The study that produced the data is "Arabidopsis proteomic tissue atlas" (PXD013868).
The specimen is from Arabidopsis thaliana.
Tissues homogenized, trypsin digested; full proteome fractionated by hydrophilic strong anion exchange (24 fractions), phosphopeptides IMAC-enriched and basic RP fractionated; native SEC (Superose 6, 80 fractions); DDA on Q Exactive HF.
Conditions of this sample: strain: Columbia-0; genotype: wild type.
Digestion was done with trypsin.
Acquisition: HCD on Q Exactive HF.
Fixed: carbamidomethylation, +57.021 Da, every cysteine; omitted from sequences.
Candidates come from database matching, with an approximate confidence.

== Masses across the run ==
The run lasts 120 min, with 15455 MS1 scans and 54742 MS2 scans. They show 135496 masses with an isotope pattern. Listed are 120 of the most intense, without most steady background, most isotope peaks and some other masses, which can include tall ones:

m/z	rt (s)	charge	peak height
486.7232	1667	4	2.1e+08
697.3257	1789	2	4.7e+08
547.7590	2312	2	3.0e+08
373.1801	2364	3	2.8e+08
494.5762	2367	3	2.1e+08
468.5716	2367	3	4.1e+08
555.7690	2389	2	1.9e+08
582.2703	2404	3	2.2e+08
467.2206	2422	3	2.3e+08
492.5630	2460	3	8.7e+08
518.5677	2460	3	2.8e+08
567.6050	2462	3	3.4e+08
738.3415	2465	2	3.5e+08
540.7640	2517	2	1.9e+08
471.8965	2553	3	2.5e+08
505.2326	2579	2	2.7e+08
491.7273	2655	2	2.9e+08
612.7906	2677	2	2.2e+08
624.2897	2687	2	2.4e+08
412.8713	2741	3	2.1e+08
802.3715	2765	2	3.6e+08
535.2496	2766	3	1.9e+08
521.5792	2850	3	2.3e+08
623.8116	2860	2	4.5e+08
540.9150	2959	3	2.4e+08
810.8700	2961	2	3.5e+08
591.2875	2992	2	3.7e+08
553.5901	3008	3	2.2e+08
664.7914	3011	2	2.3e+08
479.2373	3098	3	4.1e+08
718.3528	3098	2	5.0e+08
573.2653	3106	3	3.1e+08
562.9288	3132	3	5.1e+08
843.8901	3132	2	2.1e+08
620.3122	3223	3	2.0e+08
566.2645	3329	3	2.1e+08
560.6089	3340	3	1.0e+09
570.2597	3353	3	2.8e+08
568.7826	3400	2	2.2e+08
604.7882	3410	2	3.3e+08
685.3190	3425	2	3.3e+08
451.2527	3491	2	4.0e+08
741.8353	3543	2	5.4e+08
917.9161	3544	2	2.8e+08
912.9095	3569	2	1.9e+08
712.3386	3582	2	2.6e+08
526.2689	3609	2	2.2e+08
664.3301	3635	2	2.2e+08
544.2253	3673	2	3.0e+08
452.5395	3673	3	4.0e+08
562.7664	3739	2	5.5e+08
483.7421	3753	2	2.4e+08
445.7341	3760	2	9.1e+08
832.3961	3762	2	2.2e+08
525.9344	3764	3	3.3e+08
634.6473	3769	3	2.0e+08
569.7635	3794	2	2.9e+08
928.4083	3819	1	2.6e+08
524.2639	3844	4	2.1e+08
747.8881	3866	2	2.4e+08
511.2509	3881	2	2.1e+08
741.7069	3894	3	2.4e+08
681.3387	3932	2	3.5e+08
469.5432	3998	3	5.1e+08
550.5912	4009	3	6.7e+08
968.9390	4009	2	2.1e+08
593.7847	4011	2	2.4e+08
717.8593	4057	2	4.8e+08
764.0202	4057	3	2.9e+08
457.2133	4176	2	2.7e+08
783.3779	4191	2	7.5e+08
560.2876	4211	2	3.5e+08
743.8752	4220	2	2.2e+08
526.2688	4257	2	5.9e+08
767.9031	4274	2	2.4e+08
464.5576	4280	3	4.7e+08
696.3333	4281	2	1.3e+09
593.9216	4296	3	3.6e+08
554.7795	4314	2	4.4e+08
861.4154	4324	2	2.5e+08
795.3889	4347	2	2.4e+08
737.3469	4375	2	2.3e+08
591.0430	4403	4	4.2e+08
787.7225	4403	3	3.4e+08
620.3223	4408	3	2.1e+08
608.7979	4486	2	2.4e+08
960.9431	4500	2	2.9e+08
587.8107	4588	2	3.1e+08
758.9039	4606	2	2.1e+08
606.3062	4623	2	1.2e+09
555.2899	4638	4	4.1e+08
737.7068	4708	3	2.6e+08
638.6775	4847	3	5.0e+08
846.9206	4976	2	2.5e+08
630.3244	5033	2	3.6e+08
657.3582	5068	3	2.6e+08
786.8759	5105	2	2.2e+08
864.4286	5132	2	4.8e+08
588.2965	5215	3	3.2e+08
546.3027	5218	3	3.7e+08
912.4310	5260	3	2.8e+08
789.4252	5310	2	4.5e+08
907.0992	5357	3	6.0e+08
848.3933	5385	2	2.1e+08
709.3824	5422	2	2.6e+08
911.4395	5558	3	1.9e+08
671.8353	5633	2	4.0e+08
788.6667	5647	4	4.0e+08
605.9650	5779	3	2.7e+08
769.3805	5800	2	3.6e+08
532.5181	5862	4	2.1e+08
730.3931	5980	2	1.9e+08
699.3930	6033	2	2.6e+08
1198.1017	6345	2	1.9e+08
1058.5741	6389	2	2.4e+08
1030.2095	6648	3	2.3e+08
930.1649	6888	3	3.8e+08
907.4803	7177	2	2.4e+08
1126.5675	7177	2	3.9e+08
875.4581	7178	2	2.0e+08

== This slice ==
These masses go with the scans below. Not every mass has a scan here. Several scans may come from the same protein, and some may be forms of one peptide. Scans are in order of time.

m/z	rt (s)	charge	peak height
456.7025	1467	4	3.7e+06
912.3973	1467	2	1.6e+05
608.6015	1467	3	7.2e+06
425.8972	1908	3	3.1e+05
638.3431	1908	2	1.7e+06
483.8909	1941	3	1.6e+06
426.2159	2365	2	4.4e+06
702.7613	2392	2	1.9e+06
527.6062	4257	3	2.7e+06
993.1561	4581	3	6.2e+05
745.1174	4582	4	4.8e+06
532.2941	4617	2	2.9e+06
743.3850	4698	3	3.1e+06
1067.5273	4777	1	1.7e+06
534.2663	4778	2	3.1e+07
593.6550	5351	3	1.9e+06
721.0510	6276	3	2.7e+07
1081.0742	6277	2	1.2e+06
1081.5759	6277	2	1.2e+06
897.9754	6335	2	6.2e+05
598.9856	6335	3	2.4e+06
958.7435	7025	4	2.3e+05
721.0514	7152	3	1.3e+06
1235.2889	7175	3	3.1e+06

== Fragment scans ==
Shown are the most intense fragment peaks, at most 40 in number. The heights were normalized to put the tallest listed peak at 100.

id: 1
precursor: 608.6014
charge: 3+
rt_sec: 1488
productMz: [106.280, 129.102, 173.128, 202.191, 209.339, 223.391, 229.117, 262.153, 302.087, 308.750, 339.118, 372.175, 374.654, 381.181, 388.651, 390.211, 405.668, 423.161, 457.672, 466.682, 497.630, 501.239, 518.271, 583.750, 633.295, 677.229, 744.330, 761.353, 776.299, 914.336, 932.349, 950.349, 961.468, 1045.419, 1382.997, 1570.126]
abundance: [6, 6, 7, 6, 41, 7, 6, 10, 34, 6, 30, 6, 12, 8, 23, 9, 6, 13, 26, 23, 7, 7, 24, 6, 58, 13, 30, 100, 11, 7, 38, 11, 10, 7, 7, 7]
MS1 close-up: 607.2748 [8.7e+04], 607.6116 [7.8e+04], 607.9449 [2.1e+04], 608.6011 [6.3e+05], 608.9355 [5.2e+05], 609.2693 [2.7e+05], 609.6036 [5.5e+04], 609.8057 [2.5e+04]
Suggested sequence: DHDHGDVSSIQDQQSR, almost certain
From: F27J15.26 (F27K7.14, Q9M997)
Peak identities:
- y6, 761.353
- y5, 633.295
- b9-H2O, 932.349
- b6++, 339.118
- y6-NH3, 744.330
- y4, 518.271
- b7++, 388.651
- b9-H2O++, 466.682
- b6, 677.229
- b8-H2O++, 423.161
- b9, 950.349
- b7, 776.299
- y2, 262.153
- y8, 961.468
- y3, 390.211
- y6++, 381.181
- b10-H2O, 1045.419
- y4-NH3, 501.239
- y6-H2O++, 372.175

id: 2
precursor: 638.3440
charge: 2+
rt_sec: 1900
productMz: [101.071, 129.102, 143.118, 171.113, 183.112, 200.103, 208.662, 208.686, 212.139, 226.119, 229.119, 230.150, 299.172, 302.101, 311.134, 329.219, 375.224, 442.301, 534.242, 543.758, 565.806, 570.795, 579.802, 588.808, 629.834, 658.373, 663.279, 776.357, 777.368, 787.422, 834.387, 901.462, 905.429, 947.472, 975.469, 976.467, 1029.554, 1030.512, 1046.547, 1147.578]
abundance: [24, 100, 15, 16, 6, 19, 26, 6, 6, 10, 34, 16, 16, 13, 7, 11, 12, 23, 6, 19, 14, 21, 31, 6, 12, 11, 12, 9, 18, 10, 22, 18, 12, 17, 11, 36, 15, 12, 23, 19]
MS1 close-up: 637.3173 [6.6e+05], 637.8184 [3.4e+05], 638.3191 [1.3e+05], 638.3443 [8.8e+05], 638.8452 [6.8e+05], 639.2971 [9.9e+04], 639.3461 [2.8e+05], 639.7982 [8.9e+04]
Suggested sequence: KTVITDENKEV, almost certain
From: Uncharacterized protein At5g48480 (At5g48480, Q9LV66)
Peak identities:
- y2-H2O, 229.119
- b10++, 579.802
- b4, 442.301
- y9, 1046.547
- y7, 834.387
- b10-H2O++, 570.795
- y10, 1147.578
- b8, 901.462
- y8, 947.472
- b2, 230.150
- b9, 1029.554
- parent-NH3++, 629.834
- y3, 375.224
- b6, 658.373
- b3, 329.219
- b7, 787.422
- b2-H2O, 212.139

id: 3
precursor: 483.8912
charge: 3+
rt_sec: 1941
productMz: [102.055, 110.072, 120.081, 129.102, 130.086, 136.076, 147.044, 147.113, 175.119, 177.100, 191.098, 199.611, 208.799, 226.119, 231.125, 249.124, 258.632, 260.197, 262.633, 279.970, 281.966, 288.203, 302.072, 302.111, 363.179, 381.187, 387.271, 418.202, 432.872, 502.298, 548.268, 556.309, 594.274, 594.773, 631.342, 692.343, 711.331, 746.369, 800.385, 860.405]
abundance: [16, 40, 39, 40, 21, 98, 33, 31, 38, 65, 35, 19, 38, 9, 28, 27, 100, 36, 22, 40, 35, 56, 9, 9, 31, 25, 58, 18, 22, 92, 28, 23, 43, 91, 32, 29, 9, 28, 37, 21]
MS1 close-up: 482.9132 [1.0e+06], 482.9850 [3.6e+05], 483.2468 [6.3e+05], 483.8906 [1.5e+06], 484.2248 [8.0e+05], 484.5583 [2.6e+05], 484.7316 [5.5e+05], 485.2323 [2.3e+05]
Suggested sequence: none found

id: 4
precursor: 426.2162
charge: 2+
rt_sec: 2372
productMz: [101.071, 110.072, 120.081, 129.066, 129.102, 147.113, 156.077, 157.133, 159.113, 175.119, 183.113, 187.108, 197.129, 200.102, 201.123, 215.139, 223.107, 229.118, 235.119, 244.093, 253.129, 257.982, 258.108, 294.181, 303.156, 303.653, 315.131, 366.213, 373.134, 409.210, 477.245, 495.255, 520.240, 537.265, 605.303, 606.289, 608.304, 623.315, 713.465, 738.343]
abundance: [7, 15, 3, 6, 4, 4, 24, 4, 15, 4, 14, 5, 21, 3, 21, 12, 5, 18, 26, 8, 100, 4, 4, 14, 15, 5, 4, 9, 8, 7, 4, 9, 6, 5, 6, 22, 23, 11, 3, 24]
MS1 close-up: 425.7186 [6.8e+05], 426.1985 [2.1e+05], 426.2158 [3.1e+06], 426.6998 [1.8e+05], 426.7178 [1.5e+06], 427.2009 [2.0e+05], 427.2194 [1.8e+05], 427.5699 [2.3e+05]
Suggested sequence: LDQELPH, almost certain
From: Uncharacterized protein At5g48480 (At5g48480, Q9LV66)
Peak identities:
- y2, 253.129
- y2-H2O, 235.119
- y1, 156.077
- y6, 738.343
- y5-NH3, 606.289
- a2, 201.123
- b2, 229.118
- y5-H2O++, 303.156
- imm H, 110.072
- y5, 623.315
- y4, 495.255
- y3, 366.213
- internal DQE, 373.134
- internal DQ, 244.093
- imm Q, 101.071
- y5-H2O, 605.303
- y4-H2O, 477.245
- internal QE, 258.108

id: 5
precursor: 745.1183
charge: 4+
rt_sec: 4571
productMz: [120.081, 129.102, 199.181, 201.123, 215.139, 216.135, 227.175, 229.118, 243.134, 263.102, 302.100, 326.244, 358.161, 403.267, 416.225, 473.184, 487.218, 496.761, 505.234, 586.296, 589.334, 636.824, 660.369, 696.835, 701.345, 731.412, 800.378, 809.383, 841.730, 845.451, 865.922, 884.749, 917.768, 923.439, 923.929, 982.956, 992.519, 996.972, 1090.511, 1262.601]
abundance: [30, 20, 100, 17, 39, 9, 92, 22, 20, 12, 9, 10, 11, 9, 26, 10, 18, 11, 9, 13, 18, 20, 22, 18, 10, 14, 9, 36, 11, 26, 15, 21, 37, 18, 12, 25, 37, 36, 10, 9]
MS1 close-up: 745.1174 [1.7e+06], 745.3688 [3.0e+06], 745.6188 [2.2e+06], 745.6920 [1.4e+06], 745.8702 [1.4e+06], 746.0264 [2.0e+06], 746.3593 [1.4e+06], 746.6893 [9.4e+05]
Suggested sequence: ILVEEDVSKPEECSQEIFNAAGEAGKK, highly likely
From: Cyclin delta-3 (At2g23370, Q8RWU1)
Peak identities:
- a2, 199.181
- b2, 227.175
- internal EI-CO, 215.139
- y10, 992.519
- y25+++, 917.768
- imm F, 120.081
- y9, 845.451
- y18++, 982.956
- internal VE, 229.118
- y7, 660.369
- y24+++, 884.749
- internal EI, 243.134
- y1-H2O, 129.102
- y6, 589.334
- internal VE-CO, 201.123
- y8, 731.412
- y23+++, 841.730
- y10++, 496.761
- internal VEE, 358.161
- y20++, 1090.511
- b3, 326.244
- y4, 403.267
- internal SK, 216.135

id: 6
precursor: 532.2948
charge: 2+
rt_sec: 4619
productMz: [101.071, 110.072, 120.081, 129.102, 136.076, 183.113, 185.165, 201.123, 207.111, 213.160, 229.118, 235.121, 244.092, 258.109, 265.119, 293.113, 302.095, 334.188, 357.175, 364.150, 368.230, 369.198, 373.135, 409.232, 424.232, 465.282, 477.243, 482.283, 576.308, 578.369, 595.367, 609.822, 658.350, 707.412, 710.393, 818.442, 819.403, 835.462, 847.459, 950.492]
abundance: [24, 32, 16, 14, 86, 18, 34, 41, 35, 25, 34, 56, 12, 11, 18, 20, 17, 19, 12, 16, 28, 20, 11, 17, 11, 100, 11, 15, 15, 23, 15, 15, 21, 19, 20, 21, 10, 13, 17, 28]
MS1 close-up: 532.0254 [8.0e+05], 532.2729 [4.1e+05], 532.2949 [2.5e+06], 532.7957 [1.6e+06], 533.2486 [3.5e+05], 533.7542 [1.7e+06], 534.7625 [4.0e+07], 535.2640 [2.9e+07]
Against scan 4, the neutral mass is about 212.16 Da heavier. Recurring here: scan 4's b2. Shifted by that mass: that scan's y1 to 368.230 (y3 here), y2 to 465.282 (y4 here), y3 to 578.369 (y5 here), y4 to 707.412 (y6 here), y5 to 835.462 (y7 here).
Suggested sequence: LDQELPHVL, almost certain
From: Uncharacterized protein At5g48480 (At5g48480, Q9LV66)
Peak identities:
- y4, 465.282
- a2, 201.123
- b2, 229.118
- imm H, 110.072
- y8, 950.492
- y3, 368.230
- y2-H2O, 213.160
- imm Q, 101.071
- y5, 578.369
- y7-NH3, 818.442
- internal PHV, 334.188
- y6, 707.412
- y7-H2O++, 409.232
- y7, 835.462
- b3, 357.175
- internal DQE, 373.135
- internal ELPH, 477.243

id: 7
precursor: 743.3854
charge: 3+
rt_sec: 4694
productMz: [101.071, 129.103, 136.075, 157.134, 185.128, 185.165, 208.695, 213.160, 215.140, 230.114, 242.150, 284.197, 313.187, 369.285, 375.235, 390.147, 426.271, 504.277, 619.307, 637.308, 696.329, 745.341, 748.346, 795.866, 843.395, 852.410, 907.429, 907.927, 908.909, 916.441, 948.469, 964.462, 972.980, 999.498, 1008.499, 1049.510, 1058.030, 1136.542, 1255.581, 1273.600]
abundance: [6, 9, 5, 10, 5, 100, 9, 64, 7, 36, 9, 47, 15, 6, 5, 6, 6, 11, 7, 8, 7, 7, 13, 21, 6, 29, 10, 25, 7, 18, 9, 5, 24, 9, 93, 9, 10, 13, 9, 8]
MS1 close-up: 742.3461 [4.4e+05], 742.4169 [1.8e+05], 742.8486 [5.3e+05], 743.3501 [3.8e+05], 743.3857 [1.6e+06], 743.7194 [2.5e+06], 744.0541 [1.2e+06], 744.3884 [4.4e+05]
Suggested sequence: LVALQLTTDHSTSIEDEVTR, almost certain
From: Protein phosphatase 2C 29 (PLL1, O82302)
Peak identities:
- a2, 185.165
- y18++, 1008.499
- b2, 213.160
- b3, 284.197
- y15++, 852.410
- y16-NH3++, 907.927
- y17++, 972.980
- y14++, 795.866
- y16++, 916.441
- internal ALQ, 313.187
- y6, 748.346
- y10, 1136.542
- y4, 504.277
- internal AL-CO, 157.134
- y16-H2O++, 907.429
- y19++, 1058.030
- y9, 1049.510
- y11-H2O, 1255.581
- y18-H2O++, 999.498
- internal LQ, 242.150
- y8, 948.469
- y11, 1273.600
- y11++, 637.308
- y5, 619.307
- internal LT, 215.140
- y13++, 745.341
- imm Q, 101.071
- y15-H2O++, 843.395
- internal ALQL, 426.271
- y17-NH3++, 964.462
- y3, 375.235
- internal AL, 185.128

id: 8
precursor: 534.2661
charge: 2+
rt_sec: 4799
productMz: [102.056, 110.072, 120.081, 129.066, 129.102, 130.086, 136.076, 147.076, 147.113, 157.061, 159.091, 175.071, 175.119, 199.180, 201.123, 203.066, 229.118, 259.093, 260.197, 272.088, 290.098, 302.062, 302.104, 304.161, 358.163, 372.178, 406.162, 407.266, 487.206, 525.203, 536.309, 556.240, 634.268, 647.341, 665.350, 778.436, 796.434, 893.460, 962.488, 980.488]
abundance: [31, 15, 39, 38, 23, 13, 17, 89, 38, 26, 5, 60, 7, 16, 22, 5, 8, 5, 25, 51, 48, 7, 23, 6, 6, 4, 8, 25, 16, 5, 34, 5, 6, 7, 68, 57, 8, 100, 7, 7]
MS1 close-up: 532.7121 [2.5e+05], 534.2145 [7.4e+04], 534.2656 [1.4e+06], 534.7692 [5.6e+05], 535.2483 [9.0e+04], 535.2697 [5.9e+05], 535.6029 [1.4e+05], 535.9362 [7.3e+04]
Suggested sequence: SSDLEEFLK, almost certain
From: F27J15.26 (F27K7.14, Q9M997)
Peak identities:
- y7, 893.460
- a2, 147.076
- y5, 665.350
- b2, 175.071
- y6, 778.436
- b3-H2O, 272.088
- b3, 290.098
- imm F, 120.081
- y1, 147.113
- y4, 536.309
- imm E, 102.056
- b2-H2O, 157.061
- y3, 407.266
- y2, 260.197
- y1-H2O, 129.102
- internal DL-CO, 201.123
- internal DLEE, 487.206
- y1-NH3, 130.086
- internal EEF, 406.162
- internal DL, 229.118
- y5-H2O, 647.341
- y8-H2O, 962.488
- y8, 980.488
- internal DLE, 358.163
- internal SD, 203.066
- internal EE, 259.093
- internal LEE, 372.178

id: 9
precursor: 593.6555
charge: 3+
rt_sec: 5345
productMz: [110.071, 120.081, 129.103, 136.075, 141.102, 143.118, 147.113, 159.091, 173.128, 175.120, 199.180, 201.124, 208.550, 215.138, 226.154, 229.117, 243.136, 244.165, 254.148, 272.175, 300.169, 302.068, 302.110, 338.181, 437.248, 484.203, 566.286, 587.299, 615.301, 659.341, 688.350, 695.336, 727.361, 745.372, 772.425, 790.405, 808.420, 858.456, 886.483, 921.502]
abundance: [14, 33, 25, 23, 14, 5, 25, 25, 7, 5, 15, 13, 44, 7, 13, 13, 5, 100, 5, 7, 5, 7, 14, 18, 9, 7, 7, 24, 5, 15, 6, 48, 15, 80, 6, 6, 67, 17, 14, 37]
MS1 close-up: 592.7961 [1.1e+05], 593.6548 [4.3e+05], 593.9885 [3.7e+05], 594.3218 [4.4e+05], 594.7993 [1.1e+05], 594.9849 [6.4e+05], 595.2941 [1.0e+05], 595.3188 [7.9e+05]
Suggested sequence: TVHVEEILIGTIDDPK, almost certain
From: Putative pentatricopeptide repeat-containing protein At5g59900 (At5g59900, Q9FJE6)
Peak identities:
- y2, 244.165
- y7, 745.372
- b7, 808.420
- b6, 695.336
- b8, 921.502
- y1-H2O, 129.103
- y1, 147.113
- y5, 587.299
- b3, 338.181
- y8, 858.456
- y7-H2O, 727.361
- imm H, 110.071
- y2-H2O, 226.154
- internal VE, 229.117
- b2, 201.124
- b4, 437.248
- a2, 173.128
- internal TI, 215.138
- y6, 688.350
- b7-H2O, 790.405

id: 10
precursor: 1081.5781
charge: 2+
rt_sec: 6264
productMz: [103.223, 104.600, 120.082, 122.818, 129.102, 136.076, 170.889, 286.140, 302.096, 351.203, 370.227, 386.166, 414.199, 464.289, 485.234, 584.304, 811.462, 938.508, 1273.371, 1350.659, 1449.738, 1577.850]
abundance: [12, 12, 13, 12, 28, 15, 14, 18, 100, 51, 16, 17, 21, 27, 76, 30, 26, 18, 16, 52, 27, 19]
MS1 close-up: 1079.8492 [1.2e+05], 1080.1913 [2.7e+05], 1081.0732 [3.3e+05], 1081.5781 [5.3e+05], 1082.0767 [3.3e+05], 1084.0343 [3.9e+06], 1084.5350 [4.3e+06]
Suggested sequence: AVDAGAVKVEVTEAEVELGFK via the M+1 peak, highly likely
From: Uncharacterized protein At5g48480 (At5g48480, Q9LV66)
Peak identities:
- b6, 485.234
- y12, 1350.659
- y3, 351.203
- b7, 584.304
- y1-H2O, 129.102
- y13, 1449.738
- y4, 464.289
- b9, 811.462
- b5, 414.199
- y14, 1577.850
- b3, 286.140
- y18++, 938.508
- imm F, 120.082

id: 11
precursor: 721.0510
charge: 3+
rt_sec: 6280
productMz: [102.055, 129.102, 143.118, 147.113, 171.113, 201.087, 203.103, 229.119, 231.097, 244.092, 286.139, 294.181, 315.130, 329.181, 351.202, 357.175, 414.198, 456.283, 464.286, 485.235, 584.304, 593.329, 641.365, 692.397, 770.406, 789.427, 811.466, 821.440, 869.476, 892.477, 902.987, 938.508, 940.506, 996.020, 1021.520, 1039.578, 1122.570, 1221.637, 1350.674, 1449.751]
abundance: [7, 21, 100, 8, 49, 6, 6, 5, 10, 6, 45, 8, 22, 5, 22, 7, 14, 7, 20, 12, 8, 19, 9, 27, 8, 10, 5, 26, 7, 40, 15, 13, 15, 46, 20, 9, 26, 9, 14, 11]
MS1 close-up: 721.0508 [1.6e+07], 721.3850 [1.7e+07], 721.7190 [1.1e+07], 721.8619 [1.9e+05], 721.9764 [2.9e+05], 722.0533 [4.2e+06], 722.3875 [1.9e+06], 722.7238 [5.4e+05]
Suggested sequence: AVDAGAVKVEVTEAEVELGFK, almost certain
From: Uncharacterized protein At5g48480 (At5g48480, Q9LV66)
Peak identities:
- a2, 143.118
- b2, 171.113
- y19++, 996.020
- b3, 286.139
- y8, 892.477
- y6, 692.397
- y10, 1122.570
- y7, 821.440
- internal DAGA, 315.130
- y3, 351.202
- y1-H2O, 129.102
- y9, 1021.520
- y4, 464.286
- y5, 593.329
- b10, 940.506
- y17++, 902.987
- y12, 1350.674
- b5, 414.198
- y18++, 938.508
- b6, 485.235
- y13, 1449.751
- internal TE, 231.097
- y14++, 789.427
- b11, 1039.578
- y11, 1221.637
- b7, 584.304
- y2, 294.181
- y1, 147.113
- internal VKVE, 456.283
- b4, 357.175
- imm E, 102.055
- internal DAG, 244.092
- internal EA, 201.087
- internal TE-CO, 203.103
- internal VE, 229.119
- b9, 811.466
- a4, 329.181

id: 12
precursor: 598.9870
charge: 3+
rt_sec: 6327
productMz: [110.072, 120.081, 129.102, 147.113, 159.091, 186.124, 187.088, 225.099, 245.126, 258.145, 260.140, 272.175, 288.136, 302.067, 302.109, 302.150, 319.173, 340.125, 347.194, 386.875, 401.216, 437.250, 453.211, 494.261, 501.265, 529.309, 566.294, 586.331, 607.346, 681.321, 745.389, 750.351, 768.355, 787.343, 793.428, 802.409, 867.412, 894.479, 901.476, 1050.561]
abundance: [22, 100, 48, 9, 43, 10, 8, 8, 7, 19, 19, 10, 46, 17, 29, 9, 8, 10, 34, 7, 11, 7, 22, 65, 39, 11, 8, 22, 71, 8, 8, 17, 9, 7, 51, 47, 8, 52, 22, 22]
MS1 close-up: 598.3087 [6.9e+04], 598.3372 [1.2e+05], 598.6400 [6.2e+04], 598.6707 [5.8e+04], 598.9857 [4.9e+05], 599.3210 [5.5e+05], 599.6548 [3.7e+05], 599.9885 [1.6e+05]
Suggested sequence: GKVTDPFGVTWIFAEK, almost certain
From: Uncharacterized protein At5g48480 (At5g48480, Q9LV66)
Peak identities:
- imm F, 120.081
- y5, 607.346
- y4, 494.261
- y7, 894.479
- y6, 793.428
- y1-H2O, 129.102
- b8, 802.409
- internal TW, 288.136
- imm W, 159.091
- b5, 501.265
- y3, 347.194
- y9, 1050.561
- b9, 901.476
- y2-H2O, 258.145
- internal TW-CO, 260.140
- internal TWI, 401.216
- b2, 186.124
- y1, 147.113
- internal PFG, 302.150
- b7, 745.389

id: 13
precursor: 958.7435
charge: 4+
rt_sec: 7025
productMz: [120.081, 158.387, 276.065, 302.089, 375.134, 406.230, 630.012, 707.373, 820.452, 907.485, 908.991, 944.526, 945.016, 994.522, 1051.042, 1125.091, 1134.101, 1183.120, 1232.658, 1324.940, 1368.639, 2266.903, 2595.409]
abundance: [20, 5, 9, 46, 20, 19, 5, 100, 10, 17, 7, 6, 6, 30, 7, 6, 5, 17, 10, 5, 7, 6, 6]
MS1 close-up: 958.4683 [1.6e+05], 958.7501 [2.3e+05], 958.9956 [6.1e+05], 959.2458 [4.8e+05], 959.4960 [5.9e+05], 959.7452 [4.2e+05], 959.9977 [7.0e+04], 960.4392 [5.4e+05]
Suggested sequence: KLDQELPHVLSSELNLAGSSFVVCDVSSLPGFSTAK, highly likely
From: Uncharacterized protein At5g48480 (At5g48480, Q9LV66)
Peak identities:
- y7, 707.373
- y10, 994.522
- imm F, 120.081
- internal VCD, 375.134
- y4, 406.230
- b22++, 1183.120
- y9, 907.485
- y8, 820.452
- b23++, 1232.658
- internal CD, 276.065
- b16++, 908.991
- y13, 1368.639
- b20-H2O++, 1051.042
- b17++, 944.526
- b21-NH3++, 1125.091
- b17+++, 630.012

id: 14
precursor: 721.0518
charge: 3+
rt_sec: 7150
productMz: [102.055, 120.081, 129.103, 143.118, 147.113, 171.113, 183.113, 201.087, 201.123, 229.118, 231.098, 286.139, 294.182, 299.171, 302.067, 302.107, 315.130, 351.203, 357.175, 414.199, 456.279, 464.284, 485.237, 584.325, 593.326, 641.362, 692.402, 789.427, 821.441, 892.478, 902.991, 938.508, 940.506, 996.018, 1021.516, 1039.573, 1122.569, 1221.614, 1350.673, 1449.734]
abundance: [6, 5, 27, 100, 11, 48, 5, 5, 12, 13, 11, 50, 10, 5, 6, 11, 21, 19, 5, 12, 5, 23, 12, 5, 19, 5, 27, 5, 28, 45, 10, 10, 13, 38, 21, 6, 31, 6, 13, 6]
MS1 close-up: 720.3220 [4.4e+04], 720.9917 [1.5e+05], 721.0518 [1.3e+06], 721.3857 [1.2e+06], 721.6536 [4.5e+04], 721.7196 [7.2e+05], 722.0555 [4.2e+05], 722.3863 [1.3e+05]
The same precursor as scan 11, but 15 min later. The peaks in common include that scan's y9, y10, y12, y13, y14++, y17++, y18++ and y19++.
Suggested sequence: AVDAGAVKVEVTEAEVELGFK, almost certain
From: Uncharacterized protein At5g48480 (At5g48480, Q9LV66)
Peak identities:
- a2, 143.118
- b3, 286.139
- b2, 171.113
- y8, 892.478
- y19++, 996.018
- y10, 1122.569
- y7, 821.441
- y6, 692.402
- y1-H2O, 129.103
- y4, 464.284
- y9, 1021.516
- internal DAGA, 315.130
- y3, 351.203
- y5, 593.326
- y12, 1350.673
- internal VE, 229.118
- b10, 940.506
- internal VT, 201.123
- b6, 485.237
- b5, 414.199
- internal TE, 231.098
- y1, 147.113
- y17++, 902.991
- y2, 294.182
- y18++, 938.508
- imm E, 102.055
- b11, 1039.573
- y13, 1449.734
- b4, 357.175
- internal VKVE, 456.279
- imm F, 120.081
- internal AGAV, 299.171
- internal EA, 201.087
- y14++, 789.427
- internal VT-H2O, 183.113

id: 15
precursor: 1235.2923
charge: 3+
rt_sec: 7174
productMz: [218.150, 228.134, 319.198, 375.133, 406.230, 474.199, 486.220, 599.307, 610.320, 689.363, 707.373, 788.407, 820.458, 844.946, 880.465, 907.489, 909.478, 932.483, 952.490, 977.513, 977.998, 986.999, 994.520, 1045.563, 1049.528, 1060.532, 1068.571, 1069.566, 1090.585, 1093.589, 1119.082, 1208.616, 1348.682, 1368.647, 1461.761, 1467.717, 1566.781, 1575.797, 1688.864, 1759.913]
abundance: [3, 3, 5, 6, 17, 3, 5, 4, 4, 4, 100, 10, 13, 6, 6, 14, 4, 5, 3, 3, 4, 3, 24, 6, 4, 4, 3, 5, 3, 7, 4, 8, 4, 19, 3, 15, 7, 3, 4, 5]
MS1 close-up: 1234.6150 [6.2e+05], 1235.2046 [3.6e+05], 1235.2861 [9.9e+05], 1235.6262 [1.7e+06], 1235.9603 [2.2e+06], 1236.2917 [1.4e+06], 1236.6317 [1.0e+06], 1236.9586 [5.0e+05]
Relative to scan 13, this peptide measures about 128.09 Da lighter. Shared peaks include scan 13's y4, y7, y8, y9, y10 and y13. Shifted by that mass, divided by the ion's charge: that scan's b16++ to 844.946 (b15++ here), b17++ to 880.465 (b16++ here), b22++ to 1119.082 (b21++ here).
Suggested sequence: LDQELPHVLSSELNLAGSSFVVCDVSSLPGFSTAK, almost certain
From: Uncharacterized protein At5g48480 (At5g48480, Q9LV66)
Peak identities:
- y7, 707.373
- y10, 994.520
- y13, 1368.647
- y4, 406.230
- y14, 1467.717
- y9, 907.489
- y8, 820.458
- b14++, 788.407
- y12, 1208.616
- y11, 1093.589
- y15, 1566.781
- b15++, 844.946
- b16++, 880.465
- internal VCD, 375.133
- b9, 1045.563
- b8, 932.483
- y3, 319.198
- b16, 1759.913
- b4, 486.220
- b21++, 1119.082
- b20-H2O++, 1060.532
- b5, 599.307
- y6, 610.320
- b12, 1348.682
- y7-H2O, 689.363
- b14, 1575.797
- b13, 1461.761
- internal LN, 228.134
- b19-H2O++, 986.999
- internal VVCD, 474.199
- b18++, 952.490
- y2, 218.150

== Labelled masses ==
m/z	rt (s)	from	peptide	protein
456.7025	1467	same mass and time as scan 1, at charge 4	DHDHGDVSSIQDQQSR	F27K7.14
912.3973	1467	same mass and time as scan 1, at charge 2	DHDHGDVSSIQDQQSR	F27K7.14
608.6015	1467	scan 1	DHDHGDVSSIQDQQSR	F27K7.14
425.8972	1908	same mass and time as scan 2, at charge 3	KTVITDENKEV	At5g48480
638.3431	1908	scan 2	KTVITDENKEV	At5g48480
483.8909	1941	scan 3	unknown	-
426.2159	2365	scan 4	LDQELPH	At5g48480
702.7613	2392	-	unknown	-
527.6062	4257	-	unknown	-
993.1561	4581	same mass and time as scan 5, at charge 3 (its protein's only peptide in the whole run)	ILVEEDVSKPEECSQEIFNAAGEAGKK	Cyclin delta-3 (Q8RWU1) (rests on one peptide)
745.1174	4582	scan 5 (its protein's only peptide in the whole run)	ILVEEDVSKPEECSQEIFNAAGEAGKK	Cyclin delta-3 (Q8RWU1) (rests on one peptide)
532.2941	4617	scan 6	LDQELPHVL	At5g48480
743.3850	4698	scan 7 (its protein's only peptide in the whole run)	LVALQLTTDHSTSIEDEVTR	PLL1 (rests on one peptide)
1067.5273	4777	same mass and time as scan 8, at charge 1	SSDLEEFLK	F27K7.14
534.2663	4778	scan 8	SSDLEEFLK	F27K7.14
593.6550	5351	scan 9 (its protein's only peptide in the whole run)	TVHVEEILIGTIDDPK	At5g59900 (rests on one peptide)
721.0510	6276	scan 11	AVDAGAVKVEVTEAEVELGFK	At5g48480
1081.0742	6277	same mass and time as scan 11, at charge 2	AVDAGAVKVEVTEAEVELGFK	At5g48480
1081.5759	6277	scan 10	AVDAGAVKVEVTEAEVELGFK via the M+1 peak	At5g48480
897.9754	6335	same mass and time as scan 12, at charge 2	GKVTDPFGVTWIFAEK	At5g48480
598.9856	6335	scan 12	GKVTDPFGVTWIFAEK	At5g48480
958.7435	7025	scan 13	KLDQELPHVLSSELNLAGSSFVVCDVSSLPGFSTAK	At5g48480
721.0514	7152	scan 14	AVDAGAVKVEVTEAEVELGFK	At5g48480
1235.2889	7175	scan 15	LDQELPHVLSSELNLAGSSFVVCDVSSLPGFSTAK	At5g48480

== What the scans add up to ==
- Scans 1 and 8: 2 peptides of F27J15.26 (F27K7.14, Q9M997). These scans cover residues 231-239 and 442-457 of its 608 residues.
- Scans 2, 4, 6, 10, 11, 12, 13, 14 and 15: 7 peptides of Uncharacterized protein At5g48480 (At5g48480, Q9LV66). These scans cover residues 62-97 and 119-166 of its 166 residues.